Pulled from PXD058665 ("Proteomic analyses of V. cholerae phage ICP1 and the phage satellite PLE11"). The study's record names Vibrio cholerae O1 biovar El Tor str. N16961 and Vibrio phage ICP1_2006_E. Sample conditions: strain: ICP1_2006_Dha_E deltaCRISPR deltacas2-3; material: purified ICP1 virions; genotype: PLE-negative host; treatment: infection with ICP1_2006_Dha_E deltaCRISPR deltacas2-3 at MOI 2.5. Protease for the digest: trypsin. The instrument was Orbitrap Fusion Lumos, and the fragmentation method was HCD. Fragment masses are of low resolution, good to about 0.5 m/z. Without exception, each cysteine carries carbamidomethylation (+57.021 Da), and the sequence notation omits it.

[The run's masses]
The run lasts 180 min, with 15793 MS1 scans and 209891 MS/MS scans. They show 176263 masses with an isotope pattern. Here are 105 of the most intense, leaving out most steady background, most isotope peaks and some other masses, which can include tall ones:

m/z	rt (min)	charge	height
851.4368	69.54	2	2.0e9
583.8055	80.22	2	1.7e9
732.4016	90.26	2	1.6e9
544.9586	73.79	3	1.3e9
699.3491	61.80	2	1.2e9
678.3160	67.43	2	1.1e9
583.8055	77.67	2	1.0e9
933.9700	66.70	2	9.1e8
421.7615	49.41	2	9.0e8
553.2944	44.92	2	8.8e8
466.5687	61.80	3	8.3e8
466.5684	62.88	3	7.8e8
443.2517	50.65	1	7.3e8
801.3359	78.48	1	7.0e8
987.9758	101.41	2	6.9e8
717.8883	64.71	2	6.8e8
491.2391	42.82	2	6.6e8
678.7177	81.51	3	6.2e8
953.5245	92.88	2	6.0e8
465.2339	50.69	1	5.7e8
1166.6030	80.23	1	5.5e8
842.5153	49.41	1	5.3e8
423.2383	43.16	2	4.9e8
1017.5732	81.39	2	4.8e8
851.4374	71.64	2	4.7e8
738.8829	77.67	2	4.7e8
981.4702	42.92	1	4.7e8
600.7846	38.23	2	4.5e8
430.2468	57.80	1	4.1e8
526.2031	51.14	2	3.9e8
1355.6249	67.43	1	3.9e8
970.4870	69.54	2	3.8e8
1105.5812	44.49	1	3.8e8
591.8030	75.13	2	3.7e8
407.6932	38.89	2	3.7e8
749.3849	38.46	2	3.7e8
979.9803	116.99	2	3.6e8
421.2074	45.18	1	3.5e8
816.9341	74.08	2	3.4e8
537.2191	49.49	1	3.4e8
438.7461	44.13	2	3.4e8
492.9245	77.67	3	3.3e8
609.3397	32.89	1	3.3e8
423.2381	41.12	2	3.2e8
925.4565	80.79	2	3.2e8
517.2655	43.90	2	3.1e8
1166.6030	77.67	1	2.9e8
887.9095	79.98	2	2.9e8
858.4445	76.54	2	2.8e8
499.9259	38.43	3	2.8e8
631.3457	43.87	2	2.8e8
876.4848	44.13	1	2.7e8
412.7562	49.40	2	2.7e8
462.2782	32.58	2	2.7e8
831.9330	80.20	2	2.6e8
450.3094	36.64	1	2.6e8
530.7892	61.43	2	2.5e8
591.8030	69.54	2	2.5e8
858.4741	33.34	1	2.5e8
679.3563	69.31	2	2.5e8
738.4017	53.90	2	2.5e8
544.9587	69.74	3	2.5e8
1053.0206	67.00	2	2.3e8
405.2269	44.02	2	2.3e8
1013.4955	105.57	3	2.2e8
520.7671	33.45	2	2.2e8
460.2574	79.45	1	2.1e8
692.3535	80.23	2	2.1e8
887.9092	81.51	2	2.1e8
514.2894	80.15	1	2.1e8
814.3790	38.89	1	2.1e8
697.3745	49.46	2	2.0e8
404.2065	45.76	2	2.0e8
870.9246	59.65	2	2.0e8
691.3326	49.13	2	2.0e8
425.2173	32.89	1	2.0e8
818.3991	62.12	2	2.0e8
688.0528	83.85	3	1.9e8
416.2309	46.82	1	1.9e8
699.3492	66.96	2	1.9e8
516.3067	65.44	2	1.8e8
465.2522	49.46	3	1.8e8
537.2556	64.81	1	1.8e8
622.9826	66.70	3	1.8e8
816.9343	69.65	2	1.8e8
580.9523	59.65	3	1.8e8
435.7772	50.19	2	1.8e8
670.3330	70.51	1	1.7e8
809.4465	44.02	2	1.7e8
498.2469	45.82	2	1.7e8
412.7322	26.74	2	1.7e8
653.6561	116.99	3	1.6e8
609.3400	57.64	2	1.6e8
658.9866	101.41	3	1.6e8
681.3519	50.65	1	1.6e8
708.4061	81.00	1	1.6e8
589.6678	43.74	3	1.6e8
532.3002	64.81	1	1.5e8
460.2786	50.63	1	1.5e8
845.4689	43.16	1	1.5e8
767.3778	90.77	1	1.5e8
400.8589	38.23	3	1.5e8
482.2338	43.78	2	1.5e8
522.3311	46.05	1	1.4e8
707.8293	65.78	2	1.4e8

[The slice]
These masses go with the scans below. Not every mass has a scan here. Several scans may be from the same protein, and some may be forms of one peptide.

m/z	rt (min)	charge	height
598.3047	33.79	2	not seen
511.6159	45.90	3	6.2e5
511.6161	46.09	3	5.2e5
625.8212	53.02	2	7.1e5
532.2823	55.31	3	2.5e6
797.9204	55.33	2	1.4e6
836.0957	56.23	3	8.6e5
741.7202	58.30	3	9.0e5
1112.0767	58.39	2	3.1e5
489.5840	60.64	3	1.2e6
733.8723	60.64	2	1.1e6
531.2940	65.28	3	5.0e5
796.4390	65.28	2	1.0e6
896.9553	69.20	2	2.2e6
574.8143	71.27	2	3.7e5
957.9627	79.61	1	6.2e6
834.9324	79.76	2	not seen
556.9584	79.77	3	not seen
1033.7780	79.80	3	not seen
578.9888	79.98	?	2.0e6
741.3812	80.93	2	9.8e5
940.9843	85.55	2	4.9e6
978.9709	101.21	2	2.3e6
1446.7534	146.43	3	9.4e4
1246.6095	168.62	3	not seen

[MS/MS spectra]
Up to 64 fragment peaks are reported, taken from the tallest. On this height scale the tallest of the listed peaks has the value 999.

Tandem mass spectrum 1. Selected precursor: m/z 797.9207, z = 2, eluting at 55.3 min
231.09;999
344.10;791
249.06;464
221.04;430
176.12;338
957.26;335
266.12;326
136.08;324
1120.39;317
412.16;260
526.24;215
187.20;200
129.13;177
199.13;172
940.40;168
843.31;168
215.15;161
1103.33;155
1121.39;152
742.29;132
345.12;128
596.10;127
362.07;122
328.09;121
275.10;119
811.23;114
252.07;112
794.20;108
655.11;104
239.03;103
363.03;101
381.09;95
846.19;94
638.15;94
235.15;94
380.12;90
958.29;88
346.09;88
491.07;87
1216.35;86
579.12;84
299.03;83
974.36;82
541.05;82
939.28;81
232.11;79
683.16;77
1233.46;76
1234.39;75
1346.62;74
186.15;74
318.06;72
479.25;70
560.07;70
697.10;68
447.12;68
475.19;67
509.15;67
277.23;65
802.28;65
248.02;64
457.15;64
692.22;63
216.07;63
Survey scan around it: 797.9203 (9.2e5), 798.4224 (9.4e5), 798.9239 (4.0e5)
Peak annotations: 136.08 -> Imm-Y, 221.04 -> a2, 231.09 -> b2-H2O, 249.06 -> b2, 275.10 -> y2, 344.10 -> b3-H2O, 362.07 -> b3, 412.16 -> y3, 447.12 -> a4, 457.15 -> b4-H2O, 475.19 -> b4, 479.25 -> y8^2, 509.15 -> y4-NH3, 526.24 -> y4, 638.15 -> b5 or y5-NH3, 655.11 -> y5, 742.29 -> y6, 843.31 -> y7, 939.28 -> y8-H2O, 940.40 -> b8, 957.26 -> y8, 958.29 -> y8 13C, 1103.33 -> y9-NH3, 1120.39 -> y9, 1121.39 -> y9 13C, 1233.46 -> y10, 1346.62 -> y11
Sequence: FTLLYNTSENHKK
Confidence: 0.99
Source protein: Oligopeptide ABC transporter, periplasmic oligopeptide-binding protein (VC_1091, Q9KT14, Vibrio cholerae)

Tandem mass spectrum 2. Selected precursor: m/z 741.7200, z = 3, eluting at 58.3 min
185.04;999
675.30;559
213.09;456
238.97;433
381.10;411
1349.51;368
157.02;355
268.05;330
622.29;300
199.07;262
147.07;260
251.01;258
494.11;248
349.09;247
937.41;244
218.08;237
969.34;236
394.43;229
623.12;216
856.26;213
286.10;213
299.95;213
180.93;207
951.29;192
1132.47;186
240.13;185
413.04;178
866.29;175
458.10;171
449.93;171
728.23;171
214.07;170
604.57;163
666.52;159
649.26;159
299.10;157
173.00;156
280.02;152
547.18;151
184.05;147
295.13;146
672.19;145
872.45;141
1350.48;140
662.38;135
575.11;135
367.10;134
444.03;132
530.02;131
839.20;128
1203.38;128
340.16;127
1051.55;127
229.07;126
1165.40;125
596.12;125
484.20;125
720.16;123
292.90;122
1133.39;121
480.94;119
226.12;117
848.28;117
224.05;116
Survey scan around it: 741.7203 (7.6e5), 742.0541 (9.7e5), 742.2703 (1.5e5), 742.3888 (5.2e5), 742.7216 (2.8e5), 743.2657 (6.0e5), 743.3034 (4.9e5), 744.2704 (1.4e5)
Peak annotations: 147.07 -> y1, 185.04 -> a2, 213.09 -> b2, 218.08 -> y2, 299.95 -> b3, 381.10 -> y3, 494.11 -> y4, 530.02 -> b11^2, 622.29 -> y5, 675.30 -> y12^2, 866.29 -> y7, 937.41 -> y8, 1051.55 -> y9, 1165.40 -> y10, 1349.51 -> y12, 1350.48 -> y12 13C
Sequence: LVSPTVGGYPSNNAEDKIYAK
Confidence: 0.99
Source protein: Oligopeptide ABC transporter, periplasmic oligopeptide-binding protein (VC_1091, Q9KT14, Vibrio cholerae)

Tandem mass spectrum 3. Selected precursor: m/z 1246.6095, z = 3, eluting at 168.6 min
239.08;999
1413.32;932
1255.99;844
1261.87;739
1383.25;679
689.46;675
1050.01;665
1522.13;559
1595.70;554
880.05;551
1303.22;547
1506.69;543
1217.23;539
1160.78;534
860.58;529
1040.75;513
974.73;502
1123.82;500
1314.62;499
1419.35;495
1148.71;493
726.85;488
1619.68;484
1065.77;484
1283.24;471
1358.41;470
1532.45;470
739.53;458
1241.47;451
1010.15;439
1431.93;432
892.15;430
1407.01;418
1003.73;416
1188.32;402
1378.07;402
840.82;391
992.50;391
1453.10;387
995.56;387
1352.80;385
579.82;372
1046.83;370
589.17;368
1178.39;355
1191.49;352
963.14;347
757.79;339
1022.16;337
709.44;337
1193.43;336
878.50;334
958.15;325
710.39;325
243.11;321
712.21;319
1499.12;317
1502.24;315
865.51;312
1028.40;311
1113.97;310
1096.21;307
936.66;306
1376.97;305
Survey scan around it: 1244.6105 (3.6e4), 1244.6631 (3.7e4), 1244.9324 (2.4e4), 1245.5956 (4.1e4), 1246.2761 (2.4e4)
Peak annotations: none
Sequence: no peptide assigned

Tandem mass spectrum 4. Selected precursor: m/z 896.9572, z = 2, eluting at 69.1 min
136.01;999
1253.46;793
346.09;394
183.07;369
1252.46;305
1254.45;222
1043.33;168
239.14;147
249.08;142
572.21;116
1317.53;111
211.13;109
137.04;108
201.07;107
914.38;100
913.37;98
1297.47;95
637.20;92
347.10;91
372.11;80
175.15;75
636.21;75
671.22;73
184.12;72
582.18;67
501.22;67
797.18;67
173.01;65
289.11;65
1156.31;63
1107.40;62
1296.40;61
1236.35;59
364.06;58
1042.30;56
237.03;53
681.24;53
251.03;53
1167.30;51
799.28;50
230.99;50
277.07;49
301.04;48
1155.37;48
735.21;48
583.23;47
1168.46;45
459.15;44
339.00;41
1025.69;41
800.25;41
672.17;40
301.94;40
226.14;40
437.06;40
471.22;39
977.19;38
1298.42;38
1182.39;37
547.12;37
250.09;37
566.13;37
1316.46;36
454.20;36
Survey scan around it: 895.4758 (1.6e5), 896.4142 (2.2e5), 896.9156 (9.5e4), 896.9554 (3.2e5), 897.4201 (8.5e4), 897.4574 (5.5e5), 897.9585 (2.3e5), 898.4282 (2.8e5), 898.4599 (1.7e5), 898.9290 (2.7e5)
Peak annotations: 136.01 -> Imm-Y, 173.01 -> a2, 175.15 -> y1, 183.07 -> b2-H2O, 201.07 -> b2, 289.11 -> y2, 346.09 -> b3-H2O, 364.06 -> b3, 459.15 -> b4-H2O, 547.12 -> y4-H2O, 636.21 -> y5, 735.21 -> y6, 913.37 -> b8-NH3, 1316.46 -> y11
Sequence: VTYLPIENQVAEM(ox)NR
Confidence: 0.99
Source protein: Oligopeptide ABC transporter, periplasmic oligopeptide-binding protein (VC_1091, Q9KT14, Vibrio cholerae)

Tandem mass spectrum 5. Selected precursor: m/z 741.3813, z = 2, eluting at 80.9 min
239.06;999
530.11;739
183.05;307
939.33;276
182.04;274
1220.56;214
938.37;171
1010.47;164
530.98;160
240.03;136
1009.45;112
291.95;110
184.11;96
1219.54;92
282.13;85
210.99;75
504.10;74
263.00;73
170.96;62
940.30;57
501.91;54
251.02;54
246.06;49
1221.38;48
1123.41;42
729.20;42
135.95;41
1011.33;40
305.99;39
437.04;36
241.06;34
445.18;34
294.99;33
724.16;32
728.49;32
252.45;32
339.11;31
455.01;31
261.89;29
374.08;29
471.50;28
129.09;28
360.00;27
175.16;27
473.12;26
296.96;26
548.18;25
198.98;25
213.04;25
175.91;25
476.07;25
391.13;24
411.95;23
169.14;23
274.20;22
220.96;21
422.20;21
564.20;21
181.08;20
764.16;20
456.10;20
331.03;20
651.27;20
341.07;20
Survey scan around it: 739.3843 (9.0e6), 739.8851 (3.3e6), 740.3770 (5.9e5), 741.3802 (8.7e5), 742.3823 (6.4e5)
Peak annotations: 135.95 -> Imm-Y, 175.16 -> y1, 263.00 -> b2, 274.20 -> y2, 360.00 -> b3, 437.04 -> y3, 445.18 -> a4, 455.01 -> b4-H2O, 473.12 -> b4, 548.18 -> y4-NH3, 938.37 -> y7, 1009.45 -> y8, 1219.54 -> y10
Sequence: DM(ox)PIAPIYQYVR
Confidence: 0.90
Source protein: Oligopeptide ABC transporter, periplasmic oligopeptide-binding protein (VC_1091, Q9KT14, Vibrio cholerae)

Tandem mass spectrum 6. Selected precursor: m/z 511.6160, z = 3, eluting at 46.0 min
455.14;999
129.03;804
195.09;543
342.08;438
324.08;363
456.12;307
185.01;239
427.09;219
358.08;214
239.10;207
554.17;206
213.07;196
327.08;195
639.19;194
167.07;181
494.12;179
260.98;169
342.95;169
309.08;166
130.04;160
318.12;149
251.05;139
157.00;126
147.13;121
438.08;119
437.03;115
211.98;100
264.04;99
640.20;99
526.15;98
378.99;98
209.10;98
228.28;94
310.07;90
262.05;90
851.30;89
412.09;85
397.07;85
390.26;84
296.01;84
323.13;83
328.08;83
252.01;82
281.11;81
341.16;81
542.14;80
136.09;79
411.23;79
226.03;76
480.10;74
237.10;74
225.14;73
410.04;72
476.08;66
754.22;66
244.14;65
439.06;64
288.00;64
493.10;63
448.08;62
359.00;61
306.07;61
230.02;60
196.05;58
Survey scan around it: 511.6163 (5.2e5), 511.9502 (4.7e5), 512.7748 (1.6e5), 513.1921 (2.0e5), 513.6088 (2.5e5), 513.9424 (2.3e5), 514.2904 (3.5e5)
Peak annotations: 129.03 -> y1-H2O, 147.13 -> y1, 167.07 -> a2, 195.09 -> b2, 228.28 -> y4^2 or b4^2, 260.98 -> y2, 324.08 -> b3-H2O, 342.08 -> b3, 358.08 -> y3, 359.00 -> y3 13C, 390.26 -> b7^2, 438.08 -> y4-NH3 or b4-NH3, 455.14 -> y4 or b4, 542.14 -> y5, 554.17 -> b5, 639.19 -> y6, 640.20 -> y6 13C, 754.22 -> y7, 851.30 -> y8
Sequence: HGFIVKPDPSPPNK
Confidence: 0.99
Source protein: Terminase large subunit (ORF128, F1D1F1, Vibrio phage ICP1)

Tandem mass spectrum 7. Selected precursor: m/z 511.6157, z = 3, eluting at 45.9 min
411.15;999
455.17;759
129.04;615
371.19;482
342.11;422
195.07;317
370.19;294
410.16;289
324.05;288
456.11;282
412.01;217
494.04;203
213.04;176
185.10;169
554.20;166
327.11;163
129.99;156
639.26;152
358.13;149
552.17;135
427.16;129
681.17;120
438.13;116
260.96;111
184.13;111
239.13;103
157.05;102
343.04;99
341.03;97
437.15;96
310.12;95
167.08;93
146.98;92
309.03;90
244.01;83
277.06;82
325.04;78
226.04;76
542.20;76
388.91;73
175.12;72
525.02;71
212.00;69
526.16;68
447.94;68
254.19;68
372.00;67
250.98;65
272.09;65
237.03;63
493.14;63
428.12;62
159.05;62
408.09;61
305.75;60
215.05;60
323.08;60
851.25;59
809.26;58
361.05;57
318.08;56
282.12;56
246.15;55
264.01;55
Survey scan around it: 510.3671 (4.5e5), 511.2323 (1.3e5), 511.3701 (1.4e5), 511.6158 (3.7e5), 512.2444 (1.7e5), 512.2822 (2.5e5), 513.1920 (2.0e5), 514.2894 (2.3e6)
Same precursor as scan 6 and at about the same time. The peaks in common include scan 6's b3, b5, y1, y2, y3, y5, y6 and y8.
Peak annotations: 129.04 -> y1-H2O, 146.98 -> y1, 167.08 -> a2, 195.07 -> b2, 244.01 -> y2-NH3, 260.96 -> y2, 324.05 -> b3-H2O, 327.11 -> y9^3, 342.11 -> b3, 358.13 -> y3, 427.16 -> a4, 437.15 -> b4-H2O or y4-H2O, 438.13 -> y4-NH3 or b4-NH3, 455.17 -> y4 or b4, 542.20 -> y5, 554.20 -> b5, 639.26 -> y6, 851.25 -> y8
Sequence: HGFIVKPDPSPPNK
Confidence: 0.99
Source protein: Terminase large subunit (ORF128, F1D1F1, Vibrio phage ICP1)

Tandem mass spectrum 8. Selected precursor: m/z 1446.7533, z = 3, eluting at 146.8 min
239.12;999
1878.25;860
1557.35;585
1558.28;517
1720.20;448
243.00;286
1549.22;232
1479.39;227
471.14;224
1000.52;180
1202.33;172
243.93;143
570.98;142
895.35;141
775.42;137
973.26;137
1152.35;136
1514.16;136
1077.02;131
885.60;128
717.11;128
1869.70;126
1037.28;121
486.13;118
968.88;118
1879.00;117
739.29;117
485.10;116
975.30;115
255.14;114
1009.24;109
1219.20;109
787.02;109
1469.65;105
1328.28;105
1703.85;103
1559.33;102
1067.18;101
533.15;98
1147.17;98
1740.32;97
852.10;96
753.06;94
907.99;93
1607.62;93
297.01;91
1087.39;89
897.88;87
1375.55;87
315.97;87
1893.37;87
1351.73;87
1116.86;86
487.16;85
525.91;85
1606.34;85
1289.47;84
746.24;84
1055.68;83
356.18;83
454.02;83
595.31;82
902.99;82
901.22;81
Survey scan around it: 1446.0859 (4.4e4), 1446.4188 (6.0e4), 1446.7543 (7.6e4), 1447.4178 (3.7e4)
Peak annotations: none
Sequence: unidentified

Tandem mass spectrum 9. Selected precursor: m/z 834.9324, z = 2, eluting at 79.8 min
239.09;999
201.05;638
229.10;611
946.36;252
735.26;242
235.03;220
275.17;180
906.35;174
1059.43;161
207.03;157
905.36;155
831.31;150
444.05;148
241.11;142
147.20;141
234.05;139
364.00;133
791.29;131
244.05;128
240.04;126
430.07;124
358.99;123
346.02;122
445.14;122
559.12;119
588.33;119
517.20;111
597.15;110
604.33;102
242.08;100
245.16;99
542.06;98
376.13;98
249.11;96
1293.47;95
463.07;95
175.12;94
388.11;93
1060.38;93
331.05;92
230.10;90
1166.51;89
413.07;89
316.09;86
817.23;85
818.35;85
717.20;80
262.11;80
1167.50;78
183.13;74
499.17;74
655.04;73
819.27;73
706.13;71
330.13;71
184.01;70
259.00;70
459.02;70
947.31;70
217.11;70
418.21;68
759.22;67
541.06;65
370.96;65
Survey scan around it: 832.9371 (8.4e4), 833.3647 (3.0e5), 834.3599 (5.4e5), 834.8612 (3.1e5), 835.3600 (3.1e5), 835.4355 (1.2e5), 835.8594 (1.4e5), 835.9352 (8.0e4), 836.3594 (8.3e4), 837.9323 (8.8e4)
Peak annotations: 147.20 -> y1, 201.05 -> a2, 229.10 -> b2, 275.17 -> y2, 376.13 -> b3, 388.11 -> y3, 463.07 -> b4, 499.17 -> y4-H2O, 517.20 -> y4, 588.33 -> y5, 717.20 -> y6, 831.31 -> y7, 946.36 -> y8, 947.31 -> y8 13C, 1059.43 -> y9, 1060.38 -> y9 13C, 1293.47 -> y11
Sequence: VEFSFLDNEAEIKK
Confidence: 0.99
Source protein: Terminase large subunit (ORF128, F1D1F1, Vibrio phage ICP1)

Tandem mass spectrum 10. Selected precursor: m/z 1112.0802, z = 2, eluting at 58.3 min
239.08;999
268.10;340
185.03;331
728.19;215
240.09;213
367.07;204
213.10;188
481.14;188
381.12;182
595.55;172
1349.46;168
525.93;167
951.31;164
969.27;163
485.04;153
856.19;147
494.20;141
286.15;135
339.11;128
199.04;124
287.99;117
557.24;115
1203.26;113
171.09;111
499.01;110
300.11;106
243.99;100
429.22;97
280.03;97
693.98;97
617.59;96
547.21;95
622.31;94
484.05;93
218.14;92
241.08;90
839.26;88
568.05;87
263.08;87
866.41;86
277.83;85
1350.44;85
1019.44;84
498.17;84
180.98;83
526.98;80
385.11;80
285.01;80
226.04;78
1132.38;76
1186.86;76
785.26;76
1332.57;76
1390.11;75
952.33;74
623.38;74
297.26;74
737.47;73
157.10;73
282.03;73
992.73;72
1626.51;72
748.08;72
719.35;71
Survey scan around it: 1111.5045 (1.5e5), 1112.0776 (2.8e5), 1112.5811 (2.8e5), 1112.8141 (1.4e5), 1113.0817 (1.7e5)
Same neutral mass as scan 2, at another charge and at about the same time. The peaks in common include scan 2's b2, b3, y2, y3, y4, y5, y7 and y12.
Peak annotations: 185.03 -> a2, 213.10 -> b2, 218.14 -> y2, 282.03 -> b3-H2O, 300.11 -> b3, 381.12 -> y3, 494.20 -> y4, 498.17 -> b5, 622.31 -> y5, 719.35 -> y6-H2O, 737.47 -> y6, 785.26 -> y14^2, 866.41 -> y7, 1332.57 -> y12-NH3, 1349.46 -> y12, 1350.44 -> y12 13C, 1626.51 -> y15
Sequence: LVSPTVGGYPSNNAEDKIYAK
Confidence: 0.99
Source protein: Oligopeptide ABC transporter, periplasmic oligopeptide-binding protein (VC_1091, Q9KT14, Vibrio cholerae)

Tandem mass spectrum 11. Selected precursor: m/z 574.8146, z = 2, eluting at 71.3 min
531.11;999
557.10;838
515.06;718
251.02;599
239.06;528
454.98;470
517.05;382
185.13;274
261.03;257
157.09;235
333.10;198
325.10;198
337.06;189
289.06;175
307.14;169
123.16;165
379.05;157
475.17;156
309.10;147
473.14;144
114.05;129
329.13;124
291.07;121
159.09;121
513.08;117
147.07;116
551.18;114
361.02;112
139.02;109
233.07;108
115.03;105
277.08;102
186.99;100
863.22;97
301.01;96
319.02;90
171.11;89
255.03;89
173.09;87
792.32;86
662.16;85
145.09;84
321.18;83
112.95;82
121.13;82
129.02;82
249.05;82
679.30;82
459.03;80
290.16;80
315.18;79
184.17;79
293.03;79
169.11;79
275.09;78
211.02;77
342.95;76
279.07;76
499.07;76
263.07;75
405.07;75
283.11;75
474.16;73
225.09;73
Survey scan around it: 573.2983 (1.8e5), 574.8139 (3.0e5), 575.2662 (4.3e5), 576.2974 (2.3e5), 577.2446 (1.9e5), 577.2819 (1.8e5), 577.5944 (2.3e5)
Peak annotations: 129.02 -> y1-H2O, 147.07 -> y1, 157.09 -> a2, 159.09 -> Imm-W, 185.13 -> b2, 315.18 -> y2-H2O, 329.13 -> a4, 333.10 -> y2, 551.18 -> y4, 679.30 -> y5, 792.32 -> y6
Sequence: IATAIQSMWK
Confidence: 0.90
Source protein: Oligopeptide ABC transporter, periplasmic oligopeptide-binding protein (VC_1091, Q9KT14, Vibrio cholerae)

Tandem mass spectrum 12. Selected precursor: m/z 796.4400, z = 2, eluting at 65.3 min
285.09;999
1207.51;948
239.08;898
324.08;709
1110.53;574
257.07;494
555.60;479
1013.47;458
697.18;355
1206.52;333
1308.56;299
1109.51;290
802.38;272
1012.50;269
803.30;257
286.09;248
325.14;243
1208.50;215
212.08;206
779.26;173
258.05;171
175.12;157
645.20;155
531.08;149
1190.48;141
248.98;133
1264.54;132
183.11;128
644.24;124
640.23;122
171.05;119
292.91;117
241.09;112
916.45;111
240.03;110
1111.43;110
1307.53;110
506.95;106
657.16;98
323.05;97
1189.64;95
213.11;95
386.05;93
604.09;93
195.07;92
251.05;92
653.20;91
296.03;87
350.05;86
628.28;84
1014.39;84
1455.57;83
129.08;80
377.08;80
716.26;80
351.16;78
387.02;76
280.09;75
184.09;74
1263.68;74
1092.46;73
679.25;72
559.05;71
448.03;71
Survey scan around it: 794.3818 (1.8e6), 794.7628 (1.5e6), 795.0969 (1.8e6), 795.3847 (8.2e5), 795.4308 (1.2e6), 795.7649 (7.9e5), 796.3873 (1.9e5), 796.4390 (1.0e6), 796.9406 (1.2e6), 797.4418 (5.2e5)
Peak annotations: 175.12 -> y1, 257.07 -> a2, 285.09 -> b2, 386.05 -> b3, 506.95 -> y10^2, 555.60 -> y11^2, 644.24 -> y6, 802.38 -> y8, 1012.50 -> y10, 1092.46 -> y11-NH3, 1109.51 -> y11, 1189.64 -> y12-NH3, 1206.52 -> y12, 1307.53 -> y13
Sequence: HFTPPPISAPTALSR
Confidence: 0.99
Source protein: Terminase large subunit (ORF128, F1D1F1, Vibrio phage ICP1)

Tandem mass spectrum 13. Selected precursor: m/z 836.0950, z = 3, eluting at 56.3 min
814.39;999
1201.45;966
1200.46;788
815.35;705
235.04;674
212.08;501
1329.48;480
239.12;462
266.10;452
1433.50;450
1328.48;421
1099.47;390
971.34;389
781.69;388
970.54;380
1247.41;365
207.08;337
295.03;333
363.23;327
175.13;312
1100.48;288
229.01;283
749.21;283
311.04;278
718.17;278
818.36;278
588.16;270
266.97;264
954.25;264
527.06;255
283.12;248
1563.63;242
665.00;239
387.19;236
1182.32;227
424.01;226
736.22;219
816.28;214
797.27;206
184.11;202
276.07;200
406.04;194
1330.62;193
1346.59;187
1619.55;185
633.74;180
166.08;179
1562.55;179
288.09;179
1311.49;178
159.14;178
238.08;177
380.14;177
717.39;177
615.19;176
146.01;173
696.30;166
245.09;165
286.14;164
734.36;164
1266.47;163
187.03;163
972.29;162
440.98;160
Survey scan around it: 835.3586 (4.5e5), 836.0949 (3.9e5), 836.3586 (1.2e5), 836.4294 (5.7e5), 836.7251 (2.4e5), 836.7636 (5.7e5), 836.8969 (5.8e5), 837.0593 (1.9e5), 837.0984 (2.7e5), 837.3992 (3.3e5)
Peak annotations: 175.13 -> y1, 212.08 -> b3-NH3, 229.01 -> b3, 288.09 -> y2, 387.19 -> y3, 440.98 -> b5-H2O, 588.16 -> y5, 665.00 -> y12^2, 717.39 -> y6, 781.69 -> y14^2, 797.27 -> b16^2 or y7-NH3, 814.39 -> y7, 970.54 -> y9, 1099.47 -> y10, 1100.48 -> y10 13C, 1200.46 -> y11, 1328.48 -> y12, 1562.55 -> y14
Sequence: GNGTEVASLDPHKTEGVPESNVIR
Confidence: 0.99
Source protein: Oligopeptide ABC transporter, periplasmic oligopeptide-binding protein (VC_1091, Q9KT14, Vibrio cholerae)

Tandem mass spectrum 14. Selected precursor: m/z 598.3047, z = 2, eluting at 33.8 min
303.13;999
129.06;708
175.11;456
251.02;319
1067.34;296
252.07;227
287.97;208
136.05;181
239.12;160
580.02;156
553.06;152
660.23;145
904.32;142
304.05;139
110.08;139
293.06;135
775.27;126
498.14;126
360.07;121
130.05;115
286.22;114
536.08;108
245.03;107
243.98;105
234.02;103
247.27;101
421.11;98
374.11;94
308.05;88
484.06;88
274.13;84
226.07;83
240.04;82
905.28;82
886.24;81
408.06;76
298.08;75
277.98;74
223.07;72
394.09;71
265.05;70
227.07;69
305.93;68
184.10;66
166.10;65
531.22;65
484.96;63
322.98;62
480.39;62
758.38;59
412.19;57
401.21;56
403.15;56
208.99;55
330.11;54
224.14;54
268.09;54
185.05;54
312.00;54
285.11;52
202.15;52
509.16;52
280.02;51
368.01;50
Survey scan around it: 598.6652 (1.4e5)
Peak annotations: 136.05 -> Imm-Y, 175.11 -> y1, 274.13 -> b2-H2O, 285.11 -> y2-H2O, 303.13 -> y2, 403.15 -> b3-H2O, 421.11 -> b3, 531.22 -> y4, 536.08 -> b4, 660.23 -> y5, 775.27 -> y6, 886.24 -> y7-H2O, 904.32 -> y7, 905.28 -> y7 13C, 1067.34 -> y8
Sequence: KYEDEIN(deam)KR
Confidence: 0.40
Also possible: something unlisted, probability 0.60
Source protein: Keratin, type II cytoskeletal 1 (KRT1, P04264, Homo sapiens) (or a close relative), a common contaminant, if the peptide is right

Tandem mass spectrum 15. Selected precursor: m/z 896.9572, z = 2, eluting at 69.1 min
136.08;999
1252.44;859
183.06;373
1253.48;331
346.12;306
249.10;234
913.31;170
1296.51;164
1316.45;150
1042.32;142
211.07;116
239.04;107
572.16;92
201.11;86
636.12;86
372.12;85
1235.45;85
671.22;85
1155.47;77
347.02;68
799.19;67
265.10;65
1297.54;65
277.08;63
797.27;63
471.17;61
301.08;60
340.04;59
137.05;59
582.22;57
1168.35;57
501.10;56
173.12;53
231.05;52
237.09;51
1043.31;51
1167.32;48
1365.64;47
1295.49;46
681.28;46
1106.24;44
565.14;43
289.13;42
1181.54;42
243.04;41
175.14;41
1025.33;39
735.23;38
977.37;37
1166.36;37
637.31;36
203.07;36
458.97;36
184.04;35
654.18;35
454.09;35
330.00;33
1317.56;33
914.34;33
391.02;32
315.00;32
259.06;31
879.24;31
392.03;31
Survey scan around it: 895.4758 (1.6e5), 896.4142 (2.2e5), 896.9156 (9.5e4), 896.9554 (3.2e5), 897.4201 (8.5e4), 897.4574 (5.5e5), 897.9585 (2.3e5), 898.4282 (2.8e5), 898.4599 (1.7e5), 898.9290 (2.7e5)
The same precursor as scan 4 and at about the same time. Shared peaks include that scan's b2, y1, y2, y5, y6 and y11.
Peak annotations: 136.08 -> Imm-Y, 173.12 -> a2, 175.14 -> y1, 183.06 -> b2-H2O, 201.11 -> b2, 289.13 -> y2, 346.12 -> b3-H2O, 565.14 -> y4, 636.12 -> y5, 637.31 -> y5 13C, 735.23 -> y6, 913.31 -> b8-NH3, 914.34 -> b8-NH3 13C, 977.37 -> y8, 1106.24 -> y9, 1316.45 -> y11, 1317.56 -> y11 13C
Sequence: VTYLPIENQVAEM(ox)NR
Confidence: 0.99
Source protein: Oligopeptide ABC transporter, periplasmic oligopeptide-binding protein (VC_1091, Q9KT14, Vibrio cholerae)

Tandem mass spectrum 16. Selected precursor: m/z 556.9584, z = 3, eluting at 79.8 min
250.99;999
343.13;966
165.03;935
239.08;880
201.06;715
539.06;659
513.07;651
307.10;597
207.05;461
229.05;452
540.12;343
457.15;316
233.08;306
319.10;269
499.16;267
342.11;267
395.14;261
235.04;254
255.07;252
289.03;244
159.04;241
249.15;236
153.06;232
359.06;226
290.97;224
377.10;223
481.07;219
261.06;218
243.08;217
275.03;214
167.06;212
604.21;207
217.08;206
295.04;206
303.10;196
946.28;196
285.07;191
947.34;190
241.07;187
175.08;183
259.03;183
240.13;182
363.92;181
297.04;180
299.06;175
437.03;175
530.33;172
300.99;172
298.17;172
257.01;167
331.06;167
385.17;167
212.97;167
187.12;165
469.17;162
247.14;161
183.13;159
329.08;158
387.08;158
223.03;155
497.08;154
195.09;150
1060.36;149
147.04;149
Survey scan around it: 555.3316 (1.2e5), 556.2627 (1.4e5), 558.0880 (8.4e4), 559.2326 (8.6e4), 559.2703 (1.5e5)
Same neutral mass as scan 9, in a different charge state and at about the same time. Recurring here: that scan's b2, y1 and y2.
Peak annotations: 147.04 -> y1, 201.06 -> a2, 229.05 -> b2, 275.03 -> y2, 481.07 -> y12^3, 530.33 -> y9^2, 604.21 -> y10^2
Sequence: VEFSFLDNEAEIKK
Confidence: 0.99
Source protein: Terminase large subunit (ORF128, F1D1F1, Vibrio phage ICP1)

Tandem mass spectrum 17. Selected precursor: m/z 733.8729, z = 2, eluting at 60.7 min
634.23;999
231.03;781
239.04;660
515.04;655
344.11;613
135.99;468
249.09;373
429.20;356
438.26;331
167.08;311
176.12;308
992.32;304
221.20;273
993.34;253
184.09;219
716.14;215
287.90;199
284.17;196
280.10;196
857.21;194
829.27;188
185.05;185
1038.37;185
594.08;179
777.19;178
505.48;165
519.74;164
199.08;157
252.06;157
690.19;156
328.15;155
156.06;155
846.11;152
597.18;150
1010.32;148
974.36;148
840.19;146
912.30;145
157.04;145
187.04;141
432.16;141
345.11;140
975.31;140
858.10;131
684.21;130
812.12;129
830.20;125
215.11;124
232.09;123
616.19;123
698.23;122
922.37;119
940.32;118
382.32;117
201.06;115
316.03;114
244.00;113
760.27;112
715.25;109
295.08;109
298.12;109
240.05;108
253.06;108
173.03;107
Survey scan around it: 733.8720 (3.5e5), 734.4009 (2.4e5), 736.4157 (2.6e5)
Against scan 1, this peptide measures about 128.10 Da lighter. Shared peaks include scan 1's b2 and b8. Moved by the same mass: scan 1's y3 to 284.17 (y2 here), y7 to 715.25 (y6 here), y8 to 829.27 (y7 here), y9 to 992.32 (y8 here).
Peak annotations: 135.99 -> Imm-Y, 221.20 -> a2, 231.03 -> b2-H2O, 249.09 -> b2, 284.17 -> y2, 344.11 -> b3-H2O, 597.18 -> y5-NH3, 698.23 -> y6-NH3, 715.25 -> y6, 829.27 -> y7, 830.20 -> y7 13C, 922.37 -> b8-H2O, 940.32 -> b8, 974.36 -> y8-H2O, 992.32 -> y8
Sequence: FTLLYNTSENHK
Confidence: 0.99
Source protein: Oligopeptide ABC transporter, periplasmic oligopeptide-binding protein (VC_1091, Q9KT14, Vibrio cholerae)

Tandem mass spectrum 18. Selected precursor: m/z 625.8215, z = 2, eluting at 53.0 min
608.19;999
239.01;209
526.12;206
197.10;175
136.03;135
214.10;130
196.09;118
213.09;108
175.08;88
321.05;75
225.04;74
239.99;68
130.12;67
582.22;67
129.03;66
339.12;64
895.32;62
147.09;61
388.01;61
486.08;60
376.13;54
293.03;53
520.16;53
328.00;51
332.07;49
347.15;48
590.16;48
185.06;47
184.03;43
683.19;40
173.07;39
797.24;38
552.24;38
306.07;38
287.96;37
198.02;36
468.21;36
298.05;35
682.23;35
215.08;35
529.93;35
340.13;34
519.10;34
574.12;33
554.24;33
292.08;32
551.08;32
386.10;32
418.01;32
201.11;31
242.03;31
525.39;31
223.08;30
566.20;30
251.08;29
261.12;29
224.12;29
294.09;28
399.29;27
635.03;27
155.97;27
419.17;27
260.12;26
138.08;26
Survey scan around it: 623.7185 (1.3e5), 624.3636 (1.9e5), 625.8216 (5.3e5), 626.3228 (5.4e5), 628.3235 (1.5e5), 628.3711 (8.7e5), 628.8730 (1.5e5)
Peak annotations: 130.12 -> y1-NH3, 136.03 -> Imm-Y, 147.09 -> y1, 214.10 -> a2, 225.04 -> b2-NH3, 339.12 -> b3-H2O, 347.15 -> y3, 552.24 -> b5-NH3
Sequence: QLDPDYTASIK
Confidence: 0.99
Source protein: Terminase large subunit (ORF128, F1D1F1, Vibrio phage ICP1)

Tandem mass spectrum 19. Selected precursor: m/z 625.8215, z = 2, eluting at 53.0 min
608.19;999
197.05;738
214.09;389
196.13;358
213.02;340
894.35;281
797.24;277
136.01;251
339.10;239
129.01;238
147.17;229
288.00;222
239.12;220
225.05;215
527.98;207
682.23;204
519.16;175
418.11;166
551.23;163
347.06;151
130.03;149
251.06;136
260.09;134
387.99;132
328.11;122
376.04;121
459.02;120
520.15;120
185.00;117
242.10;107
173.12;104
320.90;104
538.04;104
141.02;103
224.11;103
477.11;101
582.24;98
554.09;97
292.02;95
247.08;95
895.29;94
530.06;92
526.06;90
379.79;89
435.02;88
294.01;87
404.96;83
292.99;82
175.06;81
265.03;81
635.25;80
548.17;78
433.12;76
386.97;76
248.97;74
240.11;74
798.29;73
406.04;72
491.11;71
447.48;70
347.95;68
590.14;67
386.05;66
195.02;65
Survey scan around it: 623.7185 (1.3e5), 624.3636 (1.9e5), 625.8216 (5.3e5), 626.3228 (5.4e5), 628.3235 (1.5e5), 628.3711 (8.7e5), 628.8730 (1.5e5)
Peak annotations: 129.01 -> y1-H2O, 136.01 -> Imm-Y, 214.09 -> a2, 225.05 -> b2-NH3, 242.10 -> b2 or y2-H2O, 260.09 -> y2, 339.10 -> b3-H2O, 347.06 -> y3, 418.11 -> y4, 447.48 -> y8^2, 519.16 -> y5, 682.23 -> y6, 797.24 -> y7, 798.29 -> y7 13C, 894.35 -> y8, 895.29 -> y8 13C
Sequence: QLDPDYTASIK
Confidence: 0.99
Source protein: Terminase large subunit (ORF128, F1D1F1, Vibrio phage ICP1)

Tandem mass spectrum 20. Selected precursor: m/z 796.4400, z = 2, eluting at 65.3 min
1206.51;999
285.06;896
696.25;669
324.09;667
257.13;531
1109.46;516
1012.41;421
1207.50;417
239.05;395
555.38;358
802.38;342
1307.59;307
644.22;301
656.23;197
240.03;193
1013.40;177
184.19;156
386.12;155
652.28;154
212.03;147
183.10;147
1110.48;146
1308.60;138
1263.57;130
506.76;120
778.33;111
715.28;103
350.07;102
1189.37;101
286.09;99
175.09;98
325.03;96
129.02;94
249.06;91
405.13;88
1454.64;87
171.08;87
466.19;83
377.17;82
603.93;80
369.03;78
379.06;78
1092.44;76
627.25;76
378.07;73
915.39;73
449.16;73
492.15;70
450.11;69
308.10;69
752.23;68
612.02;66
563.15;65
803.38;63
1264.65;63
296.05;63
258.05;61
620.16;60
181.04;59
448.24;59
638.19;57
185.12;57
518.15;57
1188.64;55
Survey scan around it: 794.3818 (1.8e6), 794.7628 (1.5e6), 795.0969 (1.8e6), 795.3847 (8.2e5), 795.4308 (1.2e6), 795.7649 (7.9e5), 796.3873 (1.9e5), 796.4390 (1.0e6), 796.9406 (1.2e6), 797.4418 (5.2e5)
Same precursor as scan 12 and at about the same time. The peaks in common include that scan's y6, y8, y10, y10^2, y11, y11^2, y12 and y13.
Peak annotations: 175.09 -> y1, 257.13 -> a2, 285.06 -> b2, 369.03 -> b3-NH3, 386.12 -> b3, 449.16 -> y9-H2O^2, 506.76 -> y10^2, 555.38 -> y11^2, 563.15 -> b5-NH3, 603.93 -> y12^2, 627.25 -> y6-NH3, 644.22 -> y6, 715.28 -> y7, 802.38 -> y8, 803.38 -> y8 13C, 915.39 -> y9, 1012.41 -> y10, 1013.40 -> y10 13C, 1092.44 -> y11-NH3, 1109.46 -> y11, 1110.48 -> y11 13C, 1188.64 -> y12-H2O, 1206.51 -> y12, 1207.50 -> y12 13C, 1307.59 -> y13, 1308.60 -> y13 13C, 1454.64 -> y14
Sequence: HFTPPPISAPTALSR
Confidence: 0.99
Source protein: Terminase large subunit (ORF128, F1D1F1, Vibrio phage ICP1)

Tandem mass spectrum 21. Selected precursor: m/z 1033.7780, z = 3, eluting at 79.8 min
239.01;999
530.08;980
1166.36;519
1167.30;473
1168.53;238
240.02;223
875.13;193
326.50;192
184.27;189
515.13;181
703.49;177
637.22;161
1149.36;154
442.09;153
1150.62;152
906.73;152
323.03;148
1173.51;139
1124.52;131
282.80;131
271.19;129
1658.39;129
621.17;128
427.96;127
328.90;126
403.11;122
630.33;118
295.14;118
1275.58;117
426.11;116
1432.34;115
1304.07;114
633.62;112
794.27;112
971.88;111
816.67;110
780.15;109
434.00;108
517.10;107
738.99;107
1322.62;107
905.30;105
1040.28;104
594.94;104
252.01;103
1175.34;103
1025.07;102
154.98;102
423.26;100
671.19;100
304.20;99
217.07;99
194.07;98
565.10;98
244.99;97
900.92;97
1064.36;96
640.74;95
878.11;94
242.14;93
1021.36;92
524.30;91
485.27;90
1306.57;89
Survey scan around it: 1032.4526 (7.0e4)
Peak annotations: 239.01 -> b4^2, 878.11 -> b15^2, 906.73 -> b16^2, 1166.36 -> b10, 1167.30 -> b10 13C, 1173.51 -> b21-H2O^2, 1275.58 -> b23^2 or a11
Sequence: LSFQRDFSGQHNSYSGQSSSYGEQNSDS
Confidence: 0.60
Also possible: something unlisted, probability 0.40
Source protein: Hornerin (HRNR, Q86YZ3, Homo sapiens), a common contaminant, if the peptide is right

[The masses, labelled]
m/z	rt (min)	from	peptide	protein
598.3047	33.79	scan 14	KYEDEIN(deam)KR (only a guess)	KRT1 of Homo sapiens (or a close relative), a contaminant, if the peptide is right
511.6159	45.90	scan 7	HGFIVKPDPSPPNK	ORF128
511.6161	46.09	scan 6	HGFIVKPDPSPPNK	ORF128
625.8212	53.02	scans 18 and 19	QLDPDYTASIK	ORF128
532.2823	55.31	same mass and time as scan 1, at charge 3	FTLLYNTSENHKK	Oligopeptide ABC transporter, periplasmic oligopeptide-binding protein (Q9KT14)
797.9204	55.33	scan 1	FTLLYNTSENHKK	Oligopeptide ABC transporter, periplasmic oligopeptide-binding protein (Q9KT14)
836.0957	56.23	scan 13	GNGTEVASLDPHKTEGVPESNVIR	Oligopeptide ABC transporter, periplasmic oligopeptide-binding protein (Q9KT14)
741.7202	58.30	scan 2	LVSPTVGGYPSNNAEDKIYAK	Oligopeptide ABC transporter, periplasmic oligopeptide-binding protein (Q9KT14)
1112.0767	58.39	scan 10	LVSPTVGGYPSNNAEDKIYAK	Oligopeptide ABC transporter, periplasmic oligopeptide-binding protein (Q9KT14)
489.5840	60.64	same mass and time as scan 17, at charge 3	FTLLYNTSENHK	Oligopeptide ABC transporter, periplasmic oligopeptide-binding protein (Q9KT14)
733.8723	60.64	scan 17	FTLLYNTSENHK	Oligopeptide ABC transporter, periplasmic oligopeptide-binding protein (Q9KT14)
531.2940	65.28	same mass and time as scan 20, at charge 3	HFTPPPISAPTALSR	ORF128
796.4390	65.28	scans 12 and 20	HFTPPPISAPTALSR	ORF128
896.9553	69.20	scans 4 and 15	VTYLPIENQVAEM(ox)NR	Oligopeptide ABC transporter, periplasmic oligopeptide-binding protein (Q9KT14)
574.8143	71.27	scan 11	IATAIQSMWK	Oligopeptide ABC transporter, periplasmic oligopeptide-binding protein (Q9KT14)
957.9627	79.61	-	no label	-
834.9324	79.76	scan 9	VEFSFLDNEAEIKK	ORF128
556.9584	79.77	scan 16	VEFSFLDNEAEIKK	ORF128
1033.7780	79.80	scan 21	LSFQRDFSGQHNSYSGQSSSYGEQNSDS (uncertain)	HRNR of Homo sapiens, a contaminant, if the peptide is right
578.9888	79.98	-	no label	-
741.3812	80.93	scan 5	DM(ox)PIAPIYQYVR	Oligopeptide ABC transporter, periplasmic oligopeptide-binding protein (Q9KT14)
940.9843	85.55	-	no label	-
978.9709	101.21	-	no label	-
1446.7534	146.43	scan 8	no label	-
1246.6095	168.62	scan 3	no label	-

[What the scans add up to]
- Scans 1, 2, 4, 5, 10, 11, 13, 15 and 17: 7 peptides of Oligopeptide ABC transporter, periplasmic oligopeptide-binding protein (VC_1091, Q9KT14, Vibrio cholerae). These scans cover residues 45-68, 248-262, 387-409, 502-513 and 516-536 of its 543 residues.
- Scans 6, 7, 9, 12, 16, 18, 19 and 20: 4 peptides of Terminase large subunit (ORF128, F1D1F1, Vibrio phage ICP1). These scans cover residues 83-96, 289-299, 374-387 and 458-472 of its 476 residues.